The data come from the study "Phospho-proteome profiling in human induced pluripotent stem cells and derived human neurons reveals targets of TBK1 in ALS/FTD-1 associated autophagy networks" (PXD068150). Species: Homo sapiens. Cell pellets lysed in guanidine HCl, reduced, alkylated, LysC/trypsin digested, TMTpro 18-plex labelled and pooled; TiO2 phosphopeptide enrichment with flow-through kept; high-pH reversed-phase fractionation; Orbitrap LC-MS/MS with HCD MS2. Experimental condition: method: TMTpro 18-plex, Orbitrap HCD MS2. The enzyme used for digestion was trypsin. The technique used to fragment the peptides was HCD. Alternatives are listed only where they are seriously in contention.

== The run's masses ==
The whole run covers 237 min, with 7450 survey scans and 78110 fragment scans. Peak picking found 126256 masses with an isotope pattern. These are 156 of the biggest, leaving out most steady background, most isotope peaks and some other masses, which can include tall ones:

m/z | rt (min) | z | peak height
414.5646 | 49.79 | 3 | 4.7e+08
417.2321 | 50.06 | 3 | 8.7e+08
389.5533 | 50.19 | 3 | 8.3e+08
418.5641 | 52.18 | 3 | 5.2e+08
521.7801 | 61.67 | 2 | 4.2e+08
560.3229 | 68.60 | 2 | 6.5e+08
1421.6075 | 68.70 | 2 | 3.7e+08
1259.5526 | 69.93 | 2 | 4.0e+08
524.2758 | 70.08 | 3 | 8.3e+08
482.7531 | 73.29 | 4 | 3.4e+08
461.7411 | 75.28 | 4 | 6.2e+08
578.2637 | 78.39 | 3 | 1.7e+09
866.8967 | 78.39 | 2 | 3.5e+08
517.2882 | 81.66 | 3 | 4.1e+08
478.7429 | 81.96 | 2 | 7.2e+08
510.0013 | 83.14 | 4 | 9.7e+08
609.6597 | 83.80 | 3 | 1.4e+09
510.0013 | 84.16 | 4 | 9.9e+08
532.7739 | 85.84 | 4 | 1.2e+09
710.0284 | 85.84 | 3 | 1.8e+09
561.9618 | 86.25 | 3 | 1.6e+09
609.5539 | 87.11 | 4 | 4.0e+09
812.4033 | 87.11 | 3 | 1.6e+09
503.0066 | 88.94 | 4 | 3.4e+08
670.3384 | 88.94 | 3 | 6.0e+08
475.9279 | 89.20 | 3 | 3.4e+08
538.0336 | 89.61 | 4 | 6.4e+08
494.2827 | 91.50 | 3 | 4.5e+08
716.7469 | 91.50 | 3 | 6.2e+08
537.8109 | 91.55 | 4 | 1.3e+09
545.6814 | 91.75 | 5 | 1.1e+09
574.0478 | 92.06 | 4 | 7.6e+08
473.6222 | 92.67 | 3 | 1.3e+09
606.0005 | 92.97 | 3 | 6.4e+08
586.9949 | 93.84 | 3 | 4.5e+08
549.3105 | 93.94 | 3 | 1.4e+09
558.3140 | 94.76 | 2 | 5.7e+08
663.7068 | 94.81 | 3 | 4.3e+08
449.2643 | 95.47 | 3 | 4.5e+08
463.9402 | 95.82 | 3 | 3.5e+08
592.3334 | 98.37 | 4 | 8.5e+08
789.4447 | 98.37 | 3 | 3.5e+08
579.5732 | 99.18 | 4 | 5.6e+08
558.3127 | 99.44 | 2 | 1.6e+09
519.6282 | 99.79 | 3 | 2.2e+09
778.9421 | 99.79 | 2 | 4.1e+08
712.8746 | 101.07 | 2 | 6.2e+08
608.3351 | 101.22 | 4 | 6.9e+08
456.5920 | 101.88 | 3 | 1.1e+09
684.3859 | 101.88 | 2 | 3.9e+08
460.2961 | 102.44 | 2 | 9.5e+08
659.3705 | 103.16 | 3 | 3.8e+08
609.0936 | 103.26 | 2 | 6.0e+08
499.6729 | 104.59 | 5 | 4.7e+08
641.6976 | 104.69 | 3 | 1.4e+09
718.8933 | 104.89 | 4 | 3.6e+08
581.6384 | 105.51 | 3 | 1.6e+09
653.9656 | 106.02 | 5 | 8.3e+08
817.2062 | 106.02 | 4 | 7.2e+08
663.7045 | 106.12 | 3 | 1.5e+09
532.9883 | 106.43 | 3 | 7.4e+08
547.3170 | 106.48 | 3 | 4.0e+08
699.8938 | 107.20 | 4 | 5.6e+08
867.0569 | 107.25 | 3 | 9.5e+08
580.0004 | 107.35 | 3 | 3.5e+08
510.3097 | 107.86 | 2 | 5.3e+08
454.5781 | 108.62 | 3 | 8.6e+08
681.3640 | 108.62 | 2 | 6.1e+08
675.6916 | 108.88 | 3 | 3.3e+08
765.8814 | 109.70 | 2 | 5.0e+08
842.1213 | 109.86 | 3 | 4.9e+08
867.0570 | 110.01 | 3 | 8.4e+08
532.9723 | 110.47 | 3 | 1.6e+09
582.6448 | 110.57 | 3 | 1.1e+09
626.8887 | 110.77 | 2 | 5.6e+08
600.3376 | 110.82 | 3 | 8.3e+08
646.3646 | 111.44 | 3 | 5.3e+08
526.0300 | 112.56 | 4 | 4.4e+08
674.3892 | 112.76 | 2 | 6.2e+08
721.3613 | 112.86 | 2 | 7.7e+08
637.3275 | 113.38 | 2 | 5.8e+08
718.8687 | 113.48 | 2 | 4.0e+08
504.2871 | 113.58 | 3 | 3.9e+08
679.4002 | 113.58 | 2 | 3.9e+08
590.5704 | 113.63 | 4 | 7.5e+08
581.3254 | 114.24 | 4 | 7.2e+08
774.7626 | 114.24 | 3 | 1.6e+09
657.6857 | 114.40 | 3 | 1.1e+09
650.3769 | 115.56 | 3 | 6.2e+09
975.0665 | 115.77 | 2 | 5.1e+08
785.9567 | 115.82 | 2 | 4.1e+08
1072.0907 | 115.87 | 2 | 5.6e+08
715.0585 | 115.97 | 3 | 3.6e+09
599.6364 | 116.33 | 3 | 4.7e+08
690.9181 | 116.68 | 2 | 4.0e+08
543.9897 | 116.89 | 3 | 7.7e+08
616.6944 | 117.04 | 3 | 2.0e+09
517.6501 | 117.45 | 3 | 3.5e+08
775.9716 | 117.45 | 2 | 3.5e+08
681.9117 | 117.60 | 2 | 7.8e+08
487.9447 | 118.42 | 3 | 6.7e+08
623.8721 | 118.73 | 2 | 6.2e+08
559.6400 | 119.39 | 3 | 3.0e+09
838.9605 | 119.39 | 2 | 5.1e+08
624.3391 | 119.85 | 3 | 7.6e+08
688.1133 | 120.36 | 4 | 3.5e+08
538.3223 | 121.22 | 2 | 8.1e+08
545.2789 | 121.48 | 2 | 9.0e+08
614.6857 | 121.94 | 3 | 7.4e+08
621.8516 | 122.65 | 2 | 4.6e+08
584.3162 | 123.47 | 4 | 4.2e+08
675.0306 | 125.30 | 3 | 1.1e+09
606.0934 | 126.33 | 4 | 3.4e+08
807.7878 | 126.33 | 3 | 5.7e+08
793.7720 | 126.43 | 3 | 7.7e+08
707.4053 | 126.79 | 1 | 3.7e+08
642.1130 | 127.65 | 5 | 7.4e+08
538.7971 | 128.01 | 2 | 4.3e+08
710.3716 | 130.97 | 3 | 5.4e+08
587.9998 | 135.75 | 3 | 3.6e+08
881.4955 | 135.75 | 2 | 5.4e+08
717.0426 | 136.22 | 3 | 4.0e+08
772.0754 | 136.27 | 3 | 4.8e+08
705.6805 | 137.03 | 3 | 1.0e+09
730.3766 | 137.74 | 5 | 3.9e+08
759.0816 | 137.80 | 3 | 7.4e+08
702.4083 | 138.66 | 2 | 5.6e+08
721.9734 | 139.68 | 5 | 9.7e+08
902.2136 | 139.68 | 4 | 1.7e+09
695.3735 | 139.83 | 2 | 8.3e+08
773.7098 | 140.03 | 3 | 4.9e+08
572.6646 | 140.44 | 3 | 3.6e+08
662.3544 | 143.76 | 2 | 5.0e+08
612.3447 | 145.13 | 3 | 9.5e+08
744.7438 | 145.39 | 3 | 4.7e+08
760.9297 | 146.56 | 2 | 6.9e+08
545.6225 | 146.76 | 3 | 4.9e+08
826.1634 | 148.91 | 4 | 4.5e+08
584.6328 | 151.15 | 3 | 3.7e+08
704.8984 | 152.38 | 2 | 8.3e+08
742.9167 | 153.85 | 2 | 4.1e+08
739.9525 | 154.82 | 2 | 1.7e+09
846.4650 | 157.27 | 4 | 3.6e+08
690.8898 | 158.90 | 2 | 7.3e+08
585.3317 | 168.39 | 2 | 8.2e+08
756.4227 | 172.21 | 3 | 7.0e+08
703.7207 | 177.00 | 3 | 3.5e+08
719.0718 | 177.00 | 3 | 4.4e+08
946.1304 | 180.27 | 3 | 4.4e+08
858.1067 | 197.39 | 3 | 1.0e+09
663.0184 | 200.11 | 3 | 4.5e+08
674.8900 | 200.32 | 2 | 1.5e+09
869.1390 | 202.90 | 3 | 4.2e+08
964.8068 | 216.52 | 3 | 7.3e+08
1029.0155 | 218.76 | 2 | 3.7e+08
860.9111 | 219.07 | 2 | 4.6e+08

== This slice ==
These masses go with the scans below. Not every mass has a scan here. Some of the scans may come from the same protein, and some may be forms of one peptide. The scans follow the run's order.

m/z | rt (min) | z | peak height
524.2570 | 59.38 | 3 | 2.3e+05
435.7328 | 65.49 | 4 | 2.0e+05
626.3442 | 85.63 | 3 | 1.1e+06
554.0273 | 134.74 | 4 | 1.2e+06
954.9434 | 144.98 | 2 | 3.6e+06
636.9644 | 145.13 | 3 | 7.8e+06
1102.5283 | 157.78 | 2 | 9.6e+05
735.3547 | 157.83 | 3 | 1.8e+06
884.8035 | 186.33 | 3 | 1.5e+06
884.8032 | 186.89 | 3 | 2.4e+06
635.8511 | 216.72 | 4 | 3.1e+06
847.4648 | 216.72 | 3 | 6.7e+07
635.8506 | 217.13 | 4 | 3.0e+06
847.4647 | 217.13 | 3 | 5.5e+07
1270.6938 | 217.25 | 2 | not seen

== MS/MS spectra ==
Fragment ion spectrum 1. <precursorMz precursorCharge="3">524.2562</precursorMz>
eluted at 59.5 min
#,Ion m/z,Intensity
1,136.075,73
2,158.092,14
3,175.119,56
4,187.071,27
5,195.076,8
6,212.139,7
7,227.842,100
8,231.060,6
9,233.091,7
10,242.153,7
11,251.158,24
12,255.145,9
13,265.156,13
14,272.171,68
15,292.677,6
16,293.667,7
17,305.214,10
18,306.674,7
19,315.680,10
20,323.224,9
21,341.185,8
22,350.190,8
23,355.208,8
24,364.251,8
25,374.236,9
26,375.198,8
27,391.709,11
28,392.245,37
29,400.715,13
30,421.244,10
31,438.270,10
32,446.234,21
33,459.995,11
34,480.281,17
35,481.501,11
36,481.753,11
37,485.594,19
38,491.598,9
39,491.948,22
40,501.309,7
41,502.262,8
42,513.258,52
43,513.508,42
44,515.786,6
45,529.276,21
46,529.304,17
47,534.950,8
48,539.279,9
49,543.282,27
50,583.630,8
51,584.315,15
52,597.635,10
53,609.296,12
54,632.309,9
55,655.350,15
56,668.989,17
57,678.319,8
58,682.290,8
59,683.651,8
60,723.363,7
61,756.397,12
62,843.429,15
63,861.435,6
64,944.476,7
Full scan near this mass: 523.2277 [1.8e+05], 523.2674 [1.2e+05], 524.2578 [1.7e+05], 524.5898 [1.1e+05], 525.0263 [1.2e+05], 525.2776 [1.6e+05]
Ion assignments:
* 175.119 = y1 +R
* 272.171 = y2 +P
* 682.290 = y5 +TQT(ph)
* 392.245 = b1 +(tmtpro)-S
* 529.304 = b2 +H
* 265.156 = b2^2
* 315.680 = b3^2 +T
* 158.092 = y1-NH3
* 255.145 = y2-NH3
* 355.208 = y3-H3PO4
* 584.315 = y5-H3PO4
* 655.350 = y6-H3PO4
* 756.397 = y7-H3PO4
* 843.429 = y8-H3PO4
* 944.476 = y9-H3PO4
* 306.674 = b3-H2O^2
* 350.190 = b4-H2O^2
* 400.715 = b5-H2O^2
* 364.251 = a1
* 501.309 = a2
* 491.598 = prec-H3PO4^3
* 305.214 = cleaved tag
Peptide matches:
- (tmtpro)-SHTSTATQT(ph)PR (confident, 98%)
From: Centrosomal protein of 170 kDa protein B (CEP170B, Q9Y4F5)

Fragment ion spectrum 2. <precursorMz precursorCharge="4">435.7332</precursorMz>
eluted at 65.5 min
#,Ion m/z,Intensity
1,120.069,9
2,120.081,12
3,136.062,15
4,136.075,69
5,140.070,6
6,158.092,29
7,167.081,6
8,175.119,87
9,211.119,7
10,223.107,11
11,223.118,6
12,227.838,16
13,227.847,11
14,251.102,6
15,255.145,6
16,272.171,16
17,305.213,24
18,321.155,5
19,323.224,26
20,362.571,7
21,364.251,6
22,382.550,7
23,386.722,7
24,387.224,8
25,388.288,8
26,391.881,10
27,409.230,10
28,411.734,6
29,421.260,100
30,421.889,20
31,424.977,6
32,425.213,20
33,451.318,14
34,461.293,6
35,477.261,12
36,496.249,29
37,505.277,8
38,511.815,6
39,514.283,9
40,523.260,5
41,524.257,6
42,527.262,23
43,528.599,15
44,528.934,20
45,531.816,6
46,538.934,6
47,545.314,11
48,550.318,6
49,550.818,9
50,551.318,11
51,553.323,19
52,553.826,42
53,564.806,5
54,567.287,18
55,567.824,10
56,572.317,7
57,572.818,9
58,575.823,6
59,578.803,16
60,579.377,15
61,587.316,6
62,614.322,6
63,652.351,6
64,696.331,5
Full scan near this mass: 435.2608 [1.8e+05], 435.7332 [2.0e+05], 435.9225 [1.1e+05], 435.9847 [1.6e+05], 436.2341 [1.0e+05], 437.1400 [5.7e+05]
Ion assignments:
* 175.119 = y1 +R
* 425.213 = y3 +SY
* 496.249 = y4 +A
* 567.287 = y5 +A
* 696.331 = y6 +E
* 421.889 = y11^3
* 477.261 = b2 +(tmtpro)-GD
* 587.316 = b8^2
* 391.881 = b8^3
* 158.092 = y1-NH3
* 321.155 = y2-NH3
* 386.722 = b4-NH3^2
* 514.283 = b7-NH3^2
* 578.803 = b8-NH3^2
* 614.322 = b9-NH3^2
* 136.075 = Imm-Y
* 305.213 = cleaved tag
Peptide matches:
- (tmtpro)-GDRRPGTEAASYR (confident, 99%)
From: Centrosomal protein of 170 kDa protein B (CEP170B, Q9Y4F5)

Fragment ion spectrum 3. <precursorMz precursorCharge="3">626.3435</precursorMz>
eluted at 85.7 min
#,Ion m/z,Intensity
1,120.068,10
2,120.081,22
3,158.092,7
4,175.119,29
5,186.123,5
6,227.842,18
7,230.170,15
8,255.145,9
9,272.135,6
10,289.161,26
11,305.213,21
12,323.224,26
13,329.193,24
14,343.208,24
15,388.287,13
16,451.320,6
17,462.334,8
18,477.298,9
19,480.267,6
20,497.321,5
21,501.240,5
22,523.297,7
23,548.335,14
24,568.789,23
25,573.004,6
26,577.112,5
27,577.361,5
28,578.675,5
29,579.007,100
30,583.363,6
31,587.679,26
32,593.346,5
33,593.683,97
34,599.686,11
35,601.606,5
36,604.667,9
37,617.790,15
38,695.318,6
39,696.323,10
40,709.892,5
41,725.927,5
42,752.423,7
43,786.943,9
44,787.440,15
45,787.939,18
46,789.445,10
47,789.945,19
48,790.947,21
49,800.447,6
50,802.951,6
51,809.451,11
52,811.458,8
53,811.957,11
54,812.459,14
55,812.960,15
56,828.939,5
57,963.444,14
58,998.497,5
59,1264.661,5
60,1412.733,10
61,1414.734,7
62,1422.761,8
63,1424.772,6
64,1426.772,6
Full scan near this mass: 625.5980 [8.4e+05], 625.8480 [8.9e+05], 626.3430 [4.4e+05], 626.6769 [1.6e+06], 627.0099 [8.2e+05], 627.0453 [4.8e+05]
Ion assignments:
* 175.119 = y1 +R
* 329.193 = y3 +GP
* 497.321 = b4^2
* 583.363 = b6^2 +TA
* 158.092 = y1-NH3
* 255.145 = y2-NH3
* 725.927 = b9-H3PO4^2
* 802.951 = b11-H3PO4^2
* 593.683 = prec-H3PO4^3
* 305.213 = cleaved tag
Peptide matches:
- (tmtpro)-K(tmtpro)AANTAT(ph)TTGPR (unlikely, 20%)
- (tmtpro)-K(tmtpro)AANTATTT(ph)GPR (unlikely, 15%)
- (tmtpro)-K(tmtpro)AANTATT(ph)TGPR (unlikely, 10%)
From: Centrosomal protein of 170 kDa protein B (CEP170B, Q9Y4F5), if the peptide is right

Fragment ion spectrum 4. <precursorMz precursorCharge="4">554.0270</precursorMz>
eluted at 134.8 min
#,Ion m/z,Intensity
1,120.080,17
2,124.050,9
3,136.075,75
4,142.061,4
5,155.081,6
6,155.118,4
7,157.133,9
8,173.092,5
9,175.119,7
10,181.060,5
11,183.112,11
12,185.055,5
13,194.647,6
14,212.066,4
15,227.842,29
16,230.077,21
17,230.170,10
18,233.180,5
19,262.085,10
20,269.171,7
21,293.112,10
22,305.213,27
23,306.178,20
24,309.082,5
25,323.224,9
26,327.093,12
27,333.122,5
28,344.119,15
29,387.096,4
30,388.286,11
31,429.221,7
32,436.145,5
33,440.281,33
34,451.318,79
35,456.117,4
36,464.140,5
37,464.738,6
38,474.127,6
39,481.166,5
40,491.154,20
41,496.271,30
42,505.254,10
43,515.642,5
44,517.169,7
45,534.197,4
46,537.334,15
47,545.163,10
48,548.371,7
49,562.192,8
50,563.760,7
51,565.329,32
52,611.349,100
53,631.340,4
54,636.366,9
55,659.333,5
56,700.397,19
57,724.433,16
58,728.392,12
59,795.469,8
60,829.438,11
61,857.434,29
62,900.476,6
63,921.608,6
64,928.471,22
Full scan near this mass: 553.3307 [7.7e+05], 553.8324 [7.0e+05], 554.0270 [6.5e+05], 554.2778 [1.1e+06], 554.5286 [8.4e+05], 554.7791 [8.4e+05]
Ion assignments:
* 451.318 = y1 +K(tmtpro)
* 611.349 = y2 +C(cam)
* 306.178 = y2^2
* 724.433 = y3 +L
* 795.469 = y4 +A
* 333.122 = internal-NM(ox)A
* 136.075 = Imm-Y
* 305.213 = cleaved tag
Peptide matches:
- (tmtpro)-DNNM(ox)APYYEALC(cam)K(tmtpro) (possible, 60%)
From: 26S proteasome non-ATPase regulatory subunit 6 (PSMD6, Q15008), if the peptide is right

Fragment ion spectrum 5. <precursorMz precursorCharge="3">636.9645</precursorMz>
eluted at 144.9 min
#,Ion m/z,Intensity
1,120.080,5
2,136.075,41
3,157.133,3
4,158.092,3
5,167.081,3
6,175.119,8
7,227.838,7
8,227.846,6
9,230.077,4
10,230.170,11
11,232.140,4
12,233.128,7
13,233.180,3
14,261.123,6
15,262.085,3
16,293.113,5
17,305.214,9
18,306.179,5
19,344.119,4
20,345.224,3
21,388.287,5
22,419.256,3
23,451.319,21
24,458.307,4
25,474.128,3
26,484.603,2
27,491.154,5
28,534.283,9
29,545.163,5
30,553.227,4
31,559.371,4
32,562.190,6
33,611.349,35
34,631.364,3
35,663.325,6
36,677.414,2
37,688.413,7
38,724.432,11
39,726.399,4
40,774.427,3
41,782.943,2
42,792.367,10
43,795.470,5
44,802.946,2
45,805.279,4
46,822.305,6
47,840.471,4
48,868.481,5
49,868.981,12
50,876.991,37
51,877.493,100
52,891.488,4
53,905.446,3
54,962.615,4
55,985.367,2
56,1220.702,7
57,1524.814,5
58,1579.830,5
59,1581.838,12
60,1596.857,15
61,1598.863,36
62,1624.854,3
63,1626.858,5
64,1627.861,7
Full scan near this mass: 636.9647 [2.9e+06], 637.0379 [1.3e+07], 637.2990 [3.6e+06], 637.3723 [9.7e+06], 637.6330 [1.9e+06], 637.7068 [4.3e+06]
Ion assignments:
* 451.319 = y1 +K(tmtpro)
* 611.349 = y2 +C(cam)
* 306.179 = y2^2
* 724.432 = y3 +L
* 795.470 = y4 +A
* 230.077 = b2 +DN
* 344.119 = b3 +N
* 491.154 = b4 +M(ox)
* 562.190 = b5 +A
* 822.305 = b7 +PY
* 985.367 = b8 +Y
* 474.128 = b4-NH3
* 545.163 = b5-NH3
* 805.279 = b7-NH3
* 553.227 = internal-PYYE
* 136.075 = Imm-Y
* 305.214 = cleaved tag
Peptide matches:
- DNNM(ox)APYYEALC(cam)K(tmtpro) (confident, 99%)
From: 26S proteasome non-ATPase regulatory subunit 6 (PSMD6, Q15008)

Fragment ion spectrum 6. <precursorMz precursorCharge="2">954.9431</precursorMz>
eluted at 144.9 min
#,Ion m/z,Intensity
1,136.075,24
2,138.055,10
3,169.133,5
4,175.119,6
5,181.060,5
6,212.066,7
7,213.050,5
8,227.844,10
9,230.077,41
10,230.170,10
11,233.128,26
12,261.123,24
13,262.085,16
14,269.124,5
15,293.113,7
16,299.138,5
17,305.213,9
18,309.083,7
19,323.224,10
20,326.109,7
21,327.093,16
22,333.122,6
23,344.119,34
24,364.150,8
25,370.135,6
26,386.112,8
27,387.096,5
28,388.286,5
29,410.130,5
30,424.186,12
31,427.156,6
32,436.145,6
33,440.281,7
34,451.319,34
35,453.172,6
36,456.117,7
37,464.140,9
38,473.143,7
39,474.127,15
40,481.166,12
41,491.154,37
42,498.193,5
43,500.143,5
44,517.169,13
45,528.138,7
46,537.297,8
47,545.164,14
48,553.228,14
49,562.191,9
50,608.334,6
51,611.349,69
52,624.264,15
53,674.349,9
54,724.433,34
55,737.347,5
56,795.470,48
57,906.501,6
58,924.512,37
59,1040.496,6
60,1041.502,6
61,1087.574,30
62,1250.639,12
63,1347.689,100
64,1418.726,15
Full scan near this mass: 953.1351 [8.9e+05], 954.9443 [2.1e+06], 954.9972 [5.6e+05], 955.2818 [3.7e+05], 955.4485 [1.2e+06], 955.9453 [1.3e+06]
The same neutral mass as scan 5, at another charge and at about the same time. Shared peaks include scan 5's b2, b3, b4, b5, y1, y2, y3 and y4.
Ion assignments:
* 451.319 = y1 +K(tmtpro)
* 611.349 = y2 +C(cam)
* 724.433 = y3 +L
* 795.470 = y4 +A
* 924.512 = y5 +E
* 1087.574 = y6 +Y
* 1250.639 = y7 +Y
* 1347.689 = y8 +P
* 674.349 = y8^2
* 1418.726 = y9 +A
* 230.077 = b2 +DN
* 344.119 = b3 +N
* 491.154 = b4 +M(ox)
* 562.191 = b5 +A
* 906.501 = y5-H2O
* 212.066 = b2-H2O
* 213.050 = b2-NH3
* 326.109 = b3-H2O
* 327.093 = b3-NH3
* 427.156 = b4-CH4SO
* 473.143 = b4-H2O
* 474.127 = b4-NH3
* 498.193 = b5-CH4SO
* 545.164 = b5-NH3
* 233.128 = internal-PY-CO
* 261.123 = internal-PY
* 262.085 = internal-NM(ox)
* 293.113 = internal-YE
* 333.122 = internal-NM(ox)A
* 364.150 = internal-YEA
* 424.186 = internal-PYY
* 553.228 = internal-PYYE
* 624.264 = internal-PYYEA
* 737.347 = internal-PYYEAL
* 136.075 = Imm-Y
* 305.213 = cleaved tag
Peptide matches:
- DNNM(ox)APYYEALC(cam)K(tmtpro) (confident, 99%)
From: 26S proteasome non-ATPase regulatory subunit 6 (PSMD6, Q15008)

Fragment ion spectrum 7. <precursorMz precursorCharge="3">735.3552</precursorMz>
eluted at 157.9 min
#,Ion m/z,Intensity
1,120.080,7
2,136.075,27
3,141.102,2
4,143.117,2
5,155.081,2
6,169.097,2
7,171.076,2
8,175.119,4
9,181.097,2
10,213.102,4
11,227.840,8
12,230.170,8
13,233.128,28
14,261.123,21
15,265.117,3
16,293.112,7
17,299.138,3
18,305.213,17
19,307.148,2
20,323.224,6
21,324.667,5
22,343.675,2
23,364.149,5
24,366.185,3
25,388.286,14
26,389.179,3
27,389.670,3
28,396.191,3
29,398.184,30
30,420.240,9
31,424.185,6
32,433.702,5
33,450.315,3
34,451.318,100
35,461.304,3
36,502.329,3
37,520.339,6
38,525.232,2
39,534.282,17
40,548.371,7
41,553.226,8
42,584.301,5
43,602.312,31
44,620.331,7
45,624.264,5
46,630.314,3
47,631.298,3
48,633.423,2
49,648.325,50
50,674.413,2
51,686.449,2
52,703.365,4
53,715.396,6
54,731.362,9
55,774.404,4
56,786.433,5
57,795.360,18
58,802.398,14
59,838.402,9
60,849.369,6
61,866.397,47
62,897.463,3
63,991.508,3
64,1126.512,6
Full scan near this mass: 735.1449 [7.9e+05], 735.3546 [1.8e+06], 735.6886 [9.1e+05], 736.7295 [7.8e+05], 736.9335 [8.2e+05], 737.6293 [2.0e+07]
Ion assignments:
* 451.318 = y1 +K(tmtpro)
* 602.312 = y2 +C(triox)
* 715.396 = y3 +L
* 786.433 = y4 +A
* 420.240 = b1 +(tmtpro)-D
* 534.282 = b2 +N
* 648.325 = b3 +N
* 795.360 = b4 +M(ox)
* 866.397 = b5 +A
* 1126.512 = b7 +PY
* 584.301 = y2-H2O
* 897.463 = y5-H2O
* 630.314 = b3-H2O
* 631.298 = b3-NH3
* 731.362 = b4-CH4SO
* 802.398 = b5-CH4SO
* 849.369 = b5-NH3
* 620.331 = a3
* 838.402 = a5
* 141.102 = internal-AP-CO
* 169.097 = internal-AP
* 233.128 = internal-PY-CO
* 261.123 = internal-PY
* 265.117 = internal-YE-CO
* 293.112 = internal-YE
* 364.149 = internal-YEA
* 424.185 = internal-PYY
* 553.226 = internal-PYYE
* 624.264 = internal-PYYEA
* 136.075 = Imm-Y
* 305.213 = cleaved tag
Peptide matches:
- (tmtpro)-DNNM(ox)APYYEALC(triox)K(tmtpro) (probable, 90%)
From: 26S proteasome non-ATPase regulatory subunit 6 (PSMD6, Q15008)

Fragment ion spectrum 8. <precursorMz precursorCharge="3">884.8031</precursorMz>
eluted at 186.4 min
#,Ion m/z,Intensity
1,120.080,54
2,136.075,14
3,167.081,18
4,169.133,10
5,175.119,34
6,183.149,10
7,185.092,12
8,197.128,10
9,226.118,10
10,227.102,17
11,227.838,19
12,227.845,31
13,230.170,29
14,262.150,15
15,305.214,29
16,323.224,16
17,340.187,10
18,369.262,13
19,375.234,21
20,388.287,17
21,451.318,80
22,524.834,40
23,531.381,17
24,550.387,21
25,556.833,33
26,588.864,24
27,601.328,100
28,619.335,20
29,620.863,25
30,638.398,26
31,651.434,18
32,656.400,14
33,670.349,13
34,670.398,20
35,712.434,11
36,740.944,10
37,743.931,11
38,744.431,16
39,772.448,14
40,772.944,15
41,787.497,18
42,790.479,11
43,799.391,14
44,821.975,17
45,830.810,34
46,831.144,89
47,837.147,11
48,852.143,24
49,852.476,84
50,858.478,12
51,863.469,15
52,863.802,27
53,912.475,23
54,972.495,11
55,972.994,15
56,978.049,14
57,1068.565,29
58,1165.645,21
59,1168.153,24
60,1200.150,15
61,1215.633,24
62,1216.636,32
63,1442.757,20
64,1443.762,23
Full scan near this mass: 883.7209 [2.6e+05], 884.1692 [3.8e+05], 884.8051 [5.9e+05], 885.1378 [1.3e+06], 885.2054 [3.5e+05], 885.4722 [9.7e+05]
Ion assignments:
* 175.119 = y1 +R
* 262.150 = y2 +S
* 375.234 = y3 +L
* 601.328 = y5 +PE
* 369.262 = b1^2 +(tmtpro)-K(tmtpro)
* 556.833 = b4^2 +M(ox)ID
* 620.863 = b5^2 +Q
* 670.398 = b6^2 +V
* 743.931 = b7^2 +F
* 772.448 = b8^2 +G
* 821.975 = b9^2 +V
* 670.349 = y6-H3PO4
* 799.391 = y7-H3PO4
* 912.475 = y8-H3PO4
* 1068.565 = y10-H3PO4
* 1215.633 = y11-H3PO4
* 1442.757 = y13-H3PO4
* 852.143 = prec-H3PO4^3
* 863.469 = prec-CH4SO^3
* 340.187 = internal-PEL
* 120.080 = Imm-F
* 305.214 = cleaved tag
* 744.431 = b7^2 M+1
* 772.944 = b8^2 M+1
* 863.802 = prec-CH4SO^3 M+1
* 1216.636 = y11-H3PO4 M+1
* 1443.762 = y13-H3PO4 M+1
Peptide matches:
- (tmtpro)-K(tmtpro)M(ox)IDQVFGVLES(ph)PELSR (confident, 99%)
From: Centrosomal protein of 170 kDa protein B (CEP170B, Q9Y4F5)

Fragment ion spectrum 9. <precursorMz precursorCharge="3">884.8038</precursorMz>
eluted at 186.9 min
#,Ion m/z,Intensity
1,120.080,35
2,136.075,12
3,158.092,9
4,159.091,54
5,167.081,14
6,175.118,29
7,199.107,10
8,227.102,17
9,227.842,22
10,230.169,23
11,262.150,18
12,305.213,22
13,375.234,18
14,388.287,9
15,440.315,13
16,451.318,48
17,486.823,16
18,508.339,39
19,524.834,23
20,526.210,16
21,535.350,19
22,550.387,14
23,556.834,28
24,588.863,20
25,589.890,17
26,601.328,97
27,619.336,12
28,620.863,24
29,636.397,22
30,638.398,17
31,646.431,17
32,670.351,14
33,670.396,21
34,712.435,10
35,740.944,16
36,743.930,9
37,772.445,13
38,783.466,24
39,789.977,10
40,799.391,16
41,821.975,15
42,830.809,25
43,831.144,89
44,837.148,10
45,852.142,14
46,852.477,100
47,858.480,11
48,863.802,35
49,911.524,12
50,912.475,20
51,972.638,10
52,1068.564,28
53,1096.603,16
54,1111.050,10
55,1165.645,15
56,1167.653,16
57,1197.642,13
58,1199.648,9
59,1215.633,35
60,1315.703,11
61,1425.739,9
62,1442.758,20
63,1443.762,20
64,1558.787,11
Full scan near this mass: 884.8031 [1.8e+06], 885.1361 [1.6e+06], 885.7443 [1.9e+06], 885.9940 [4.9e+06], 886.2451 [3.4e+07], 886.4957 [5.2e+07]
The same precursor as scan 8. Recurring here: scan 8's b6^2, b7^2, b8^2, b9^2, y1, y2, y3 and y5.
Ion assignments:
* 175.118 = y1 +R
* 262.150 = y2 +S
* 375.234 = y3 +L
* 601.328 = y5 +PE
* 556.834 = b4^2
* 620.863 = b5^2 +Q
* 670.396 = b6^2 +V
* 743.930 = b7^2 +F
* 772.445 = b8^2 +G
* 821.975 = b9^2 +V
* 158.092 = y1-NH3
* 670.351 = y6-H3PO4
* 799.391 = y7-H3PO4
* 912.475 = y8-H3PO4
* 1068.564 = y10-H3PO4
* 1215.633 = y11-H3PO4
* 1442.758 = y13-H3PO4
* 852.142 = prec-H3PO4^3
* 120.080 = Imm-F
* 305.213 = cleaved tag
* 1443.762 = y13-H3PO4 M+1
Peptide matches:
- (tmtpro)-K(tmtpro)M(ox)IDQVFGVLES(ph)PELSR (confident, 99%)
From: Centrosomal protein of 170 kDa protein B (CEP170B, Q9Y4F5)

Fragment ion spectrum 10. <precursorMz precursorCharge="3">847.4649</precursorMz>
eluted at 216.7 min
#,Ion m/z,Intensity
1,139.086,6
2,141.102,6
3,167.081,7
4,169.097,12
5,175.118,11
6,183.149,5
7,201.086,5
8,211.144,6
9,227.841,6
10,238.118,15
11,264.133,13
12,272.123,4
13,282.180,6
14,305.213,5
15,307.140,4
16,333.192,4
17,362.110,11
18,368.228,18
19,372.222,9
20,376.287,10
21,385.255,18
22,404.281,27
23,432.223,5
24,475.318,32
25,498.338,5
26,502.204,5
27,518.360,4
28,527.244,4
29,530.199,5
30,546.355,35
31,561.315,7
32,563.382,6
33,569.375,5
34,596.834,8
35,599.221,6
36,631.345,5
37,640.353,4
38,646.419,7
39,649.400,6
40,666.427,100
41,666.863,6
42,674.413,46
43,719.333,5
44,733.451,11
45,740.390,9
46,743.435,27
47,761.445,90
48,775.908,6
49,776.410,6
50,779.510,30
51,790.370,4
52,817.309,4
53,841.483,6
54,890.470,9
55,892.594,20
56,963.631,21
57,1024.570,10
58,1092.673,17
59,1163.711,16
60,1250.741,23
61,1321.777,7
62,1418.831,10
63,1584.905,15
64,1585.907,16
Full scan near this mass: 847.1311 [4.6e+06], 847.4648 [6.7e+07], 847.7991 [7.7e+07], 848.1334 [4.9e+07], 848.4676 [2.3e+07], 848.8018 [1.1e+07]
Ion assignments:
* 175.118 = y1 +R
* 385.255 = y3 +PL
* 498.338 = y4 +L
* 569.375 = y5 +A
* 666.427 = y6 +P
* 779.510 = y7 +L
* 892.594 = y8 +L
* 963.631 = y9 +A
* 1092.673 = y10 +E
* 1163.711 = y11 +A
* 1250.741 = y12 +S
* 1321.777 = y13 +A
* 1418.831 = y14 +P
* 890.470 = y17^2 +PPS(ph)
* 404.281 = b1 +(tmtpro)-V
* 475.318 = b2 +A
* 546.355 = b3 +A
* 674.413 = b4 +Q
* 761.445 = b5 +S
* 368.228 = y3-NH3
* 649.400 = y6-NH3
* 1584.905 = y16-H3PO4
* 743.435 = b5-H2O
* 1024.570 = b8-H3PO4
* 376.287 = a1
* 518.360 = a3
* 646.419 = a4
* 733.451 = a5
* 141.102 = internal-PA-CO
* 169.097 = internal-PA
* 183.149 = internal-LP-CO
* 201.086 = internal-AE
* 211.144 = internal-LP
* 272.123 = internal-AEA
* 282.180 = internal-LPA
* 362.110 = internal-PPS(ph)
* 527.244 = internal-PASAEA
* 530.199 = internal-PPS(ph)PA
* 305.213 = cleaved tag
* 1585.907 = y16-H3PO4 M+1
Peptide matches:
- (tmtpro)-VAAQSPPS(ph)PASAEALLPALPLR (confident, 99%)
From: Centrosomal protein of 170 kDa protein B (CEP170B, Q9Y4F5)

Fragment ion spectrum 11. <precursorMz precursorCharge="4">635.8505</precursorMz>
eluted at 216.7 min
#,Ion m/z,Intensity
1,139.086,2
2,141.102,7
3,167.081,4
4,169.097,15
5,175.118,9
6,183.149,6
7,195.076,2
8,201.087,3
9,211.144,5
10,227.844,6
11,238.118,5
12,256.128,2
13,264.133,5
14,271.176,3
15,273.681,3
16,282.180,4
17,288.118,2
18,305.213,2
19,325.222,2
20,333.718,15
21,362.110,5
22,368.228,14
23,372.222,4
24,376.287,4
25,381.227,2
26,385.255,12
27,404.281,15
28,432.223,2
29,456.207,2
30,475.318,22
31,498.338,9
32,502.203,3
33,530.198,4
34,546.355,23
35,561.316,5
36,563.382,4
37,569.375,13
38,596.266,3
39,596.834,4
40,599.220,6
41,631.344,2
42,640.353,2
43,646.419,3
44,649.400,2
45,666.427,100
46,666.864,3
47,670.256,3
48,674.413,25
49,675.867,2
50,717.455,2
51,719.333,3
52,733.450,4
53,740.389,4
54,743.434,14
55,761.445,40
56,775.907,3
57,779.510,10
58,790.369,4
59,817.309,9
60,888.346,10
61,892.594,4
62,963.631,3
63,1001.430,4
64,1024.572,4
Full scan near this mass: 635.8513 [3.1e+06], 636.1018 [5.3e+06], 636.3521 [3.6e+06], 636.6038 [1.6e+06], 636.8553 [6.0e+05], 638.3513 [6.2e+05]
The same neutral mass as scan 10, in a different charge state and at about the same time. The peaks in common include that scan's y1, y3, y4, y5, y6, y7, y8 and y9.
Ion assignments:
* 175.118 = y1 +R
* 385.255 = y3 +PL
* 498.338 = y4 +L
* 569.375 = y5 +A
* 666.427 = y6 +P
* 333.718 = y6^2
* 779.510 = y7 +L
* 892.594 = y8 +L
* 963.631 = y9 +A
* 404.281 = b1 +(tmtpro)-V
* 475.318 = b2 +A
* 546.355 = b3 +A
* 674.413 = b4 +Q
* 761.445 = b5 +S
* 271.176 = y2-NH3
* 368.228 = y3-NH3
* 649.400 = y6-NH3
* 743.434 = b5-H2O
* 1024.572 = b8-H3PO4
* 376.287 = a1
* 646.419 = a4
* 733.450 = a5
* 631.344 = prec-H2O^4
* 141.102 = internal-PA-CO
* 169.097 = internal-PA
* 183.149 = internal-LP-CO
* 201.087 = internal-AE
* 211.144 = internal-LP
* 238.118 = internal-PAS-H2O
* 256.128 = internal-PAS
* 282.180 = internal-LPA
* 288.118 = internal-SAE
* 362.110 = internal-PPS(ph)
* 456.207 = internal-PASAE
* 530.198 = internal-PPS(ph)PA
* 305.213 = cleaved tag
Peptide matches:
- (tmtpro)-VAAQSPPS(ph)PASAEALLPALPLR (probable, 95%)
From: Centrosomal protein of 170 kDa protein B (CEP170B, Q9Y4F5)

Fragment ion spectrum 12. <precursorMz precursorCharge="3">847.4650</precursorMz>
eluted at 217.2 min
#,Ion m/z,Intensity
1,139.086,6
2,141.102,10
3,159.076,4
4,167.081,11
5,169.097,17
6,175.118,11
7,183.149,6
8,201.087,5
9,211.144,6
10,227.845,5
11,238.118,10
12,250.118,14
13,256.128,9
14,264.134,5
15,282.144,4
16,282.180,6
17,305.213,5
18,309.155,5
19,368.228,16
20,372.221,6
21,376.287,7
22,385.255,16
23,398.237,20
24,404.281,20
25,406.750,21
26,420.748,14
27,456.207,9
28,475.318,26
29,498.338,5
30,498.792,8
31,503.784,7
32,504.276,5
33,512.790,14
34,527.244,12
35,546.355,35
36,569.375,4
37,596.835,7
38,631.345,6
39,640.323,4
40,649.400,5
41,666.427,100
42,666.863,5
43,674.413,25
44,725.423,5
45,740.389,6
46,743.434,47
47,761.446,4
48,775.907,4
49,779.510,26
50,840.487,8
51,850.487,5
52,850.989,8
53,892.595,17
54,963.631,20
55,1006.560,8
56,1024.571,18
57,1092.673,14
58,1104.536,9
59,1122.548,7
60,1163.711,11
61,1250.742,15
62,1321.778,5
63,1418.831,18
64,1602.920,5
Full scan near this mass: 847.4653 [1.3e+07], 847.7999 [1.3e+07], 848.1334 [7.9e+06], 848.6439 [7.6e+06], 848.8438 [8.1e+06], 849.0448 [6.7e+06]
The same neutral mass as scan 11, in a different charge state. A modification may sit on another residue here, which would move the fragments between the two sites. The peaks in common include that scan's y1, y3, y4, y5, y6, y7, y8 and y9.
Ion assignments:
* 175.118 = y1 +R
* 385.255 = y3 +PL
* 498.338 = y4 +L
* 569.375 = y5 +A
* 666.427 = y6 +P
* 779.510 = y7 +L
* 892.595 = y8 +L
* 963.631 = y9 +A
* 1092.673 = y10 +E
* 1163.711 = y11 +A
* 1250.742 = y12 +S
* 1321.778 = y13 +A
* 1418.831 = y14 +P
* 1602.920 = y16 +PS
* 850.487 = y17^2 +P
* 404.281 = b1 +(tmtpro)-V
* 475.318 = b2 +A
* 546.355 = b3 +A
* 674.413 = b4 +Q
* 1122.548 = b8
* 368.228 = y3-NH3
* 649.400 = y6-NH3
* 743.434 = b5-H3PO4
* 840.487 = b6-H3PO4
* 1024.571 = b8-H3PO4
* 1104.536 = b8-H2O
* 376.287 = a1
* 141.102 = internal-PA-CO
* 159.076 = internal-AS
* 169.097 = internal-PA
* 183.149 = internal-LP-CO
* 201.087 = internal-AE
* 211.144 = internal-LP
* 238.118 = internal-SPA-H2O
* 256.128 = internal-SPA
* 264.134 = internal-PPS-H2O
* 282.144 = internal-PPS
* 282.180 = internal-LPA
* 456.207 = internal-PASAE
* 527.244 = internal-PASAEA
* 305.213 = cleaved tag
* 850.989 = y17^2 M+1
Peptide matches:
- (tmtpro)-VAAQS(ph)PPSPASAEALLPALPLR (confident, 99%)
From: Centrosomal protein of 170 kDa protein B (CEP170B, Q9Y4F5)

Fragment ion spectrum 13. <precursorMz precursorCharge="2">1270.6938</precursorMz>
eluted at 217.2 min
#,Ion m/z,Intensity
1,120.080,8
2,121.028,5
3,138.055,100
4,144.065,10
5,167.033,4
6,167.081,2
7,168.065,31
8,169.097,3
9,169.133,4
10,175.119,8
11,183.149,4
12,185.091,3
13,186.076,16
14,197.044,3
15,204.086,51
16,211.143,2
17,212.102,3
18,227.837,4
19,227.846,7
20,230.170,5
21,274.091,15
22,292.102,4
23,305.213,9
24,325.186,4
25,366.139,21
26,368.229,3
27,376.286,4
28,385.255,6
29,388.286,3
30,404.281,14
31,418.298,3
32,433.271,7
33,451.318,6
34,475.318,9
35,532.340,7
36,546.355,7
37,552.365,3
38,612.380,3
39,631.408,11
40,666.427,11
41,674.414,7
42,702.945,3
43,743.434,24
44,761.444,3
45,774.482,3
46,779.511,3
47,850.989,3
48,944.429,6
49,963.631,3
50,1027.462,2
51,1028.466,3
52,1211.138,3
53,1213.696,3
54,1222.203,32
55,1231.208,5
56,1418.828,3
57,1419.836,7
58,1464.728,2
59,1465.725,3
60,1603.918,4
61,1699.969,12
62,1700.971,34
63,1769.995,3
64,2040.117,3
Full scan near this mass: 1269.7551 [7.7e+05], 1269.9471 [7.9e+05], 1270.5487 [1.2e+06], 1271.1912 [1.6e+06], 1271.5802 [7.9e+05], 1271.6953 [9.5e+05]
Same neutral mass as scan 12, at another charge and at about the same time. The peaks in common include that scan's b3, b4, y1, y3, y6, y7, y9 and y14.
Ion assignments:
* 175.119 = y1 +R
* 385.255 = y3 +PL
* 666.427 = y6 +PAL
* 779.511 = y7 +L
* 963.631 = y9 +AL
* 1418.828 = y14
* 1699.969 = y17 +PPS
* 404.281 = b1 +(tmtpro)-V
* 475.318 = b2 +A
* 546.355 = b3 +A
* 674.414 = b4 +Q
* 368.229 = y3-NH3
* 743.434 = b5-H3PO4
* 376.286 = a1
* 305.213 = cleaved tag
Peptide matches:
- (tmtpro)-VAAQS(ph)PPSPASAEALLPALPLR (likely, 80%)
- (tmtpro)-VAAQSPPS(ph)PASAEALLPALPLR (unlikely, 20%)
From: Centrosomal protein of 170 kDa protein B (CEP170B, Q9Y4F5)

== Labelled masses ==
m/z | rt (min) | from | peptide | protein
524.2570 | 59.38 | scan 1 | (tmtpro)-SHTSTATQT(ph)PR | CEP170B
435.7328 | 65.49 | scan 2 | (tmtpro)-GDRRPGTEAASYR | CEP170B
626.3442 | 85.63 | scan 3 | (tmtpro)-K(tmtpro)AANTAT(ph)TTGPR (only a guess) | CEP170B, if the peptide is right
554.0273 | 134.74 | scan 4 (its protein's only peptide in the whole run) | (tmtpro)-DNNM(ox)APYYEALC(cam)K(tmtpro) (uncertain) | PSMD6, if the peptide is right (rests on one peptide)
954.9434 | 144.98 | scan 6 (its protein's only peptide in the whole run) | DNNM(ox)APYYEALC(cam)K(tmtpro) | PSMD6 (rests on one peptide)
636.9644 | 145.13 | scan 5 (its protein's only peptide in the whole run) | DNNM(ox)APYYEALC(cam)K(tmtpro) | PSMD6 (rests on one peptide)
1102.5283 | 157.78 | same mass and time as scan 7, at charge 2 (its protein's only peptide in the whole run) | (tmtpro)-DNNM(ox)APYYEALC(triox)K(tmtpro) | PSMD6 (rests on one peptide)
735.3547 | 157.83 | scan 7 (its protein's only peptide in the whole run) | (tmtpro)-DNNM(ox)APYYEALC(triox)K(tmtpro) | PSMD6 (rests on one peptide)
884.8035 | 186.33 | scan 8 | (tmtpro)-K(tmtpro)M(ox)IDQVFGVLES(ph)PELSR | CEP170B
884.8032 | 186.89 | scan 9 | (tmtpro)-K(tmtpro)M(ox)IDQVFGVLES(ph)PELSR | CEP170B
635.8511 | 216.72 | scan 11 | (tmtpro)-VAAQSPPS(ph)PASAEALLPALPLR | CEP170B
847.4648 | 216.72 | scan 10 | (tmtpro)-VAAQSPPS(ph)PASAEALLPALPLR | CEP170B
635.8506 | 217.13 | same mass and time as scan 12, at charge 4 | (tmtpro)-VAAQS(ph)PPSPASAEALLPALPLR | CEP170B
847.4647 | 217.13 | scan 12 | (tmtpro)-VAAQS(ph)PPSPASAEALLPALPLR | CEP170B
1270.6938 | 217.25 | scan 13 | (tmtpro)-VAAQS(ph)PPSPASAEALLPALPLR (site uncertain) | CEP170B

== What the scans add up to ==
- Scans 1, 2, 8, 9, 10, 11, 12 and 13: 4 peptides of Centrosomal protein of 170 kDa protein B (CEP170B, Q9Y4F5). These scans cover residues 151-163, 586-602, 1277-1287 and 1541-1562 of its 1589 residues. Scan 3 may belong here too.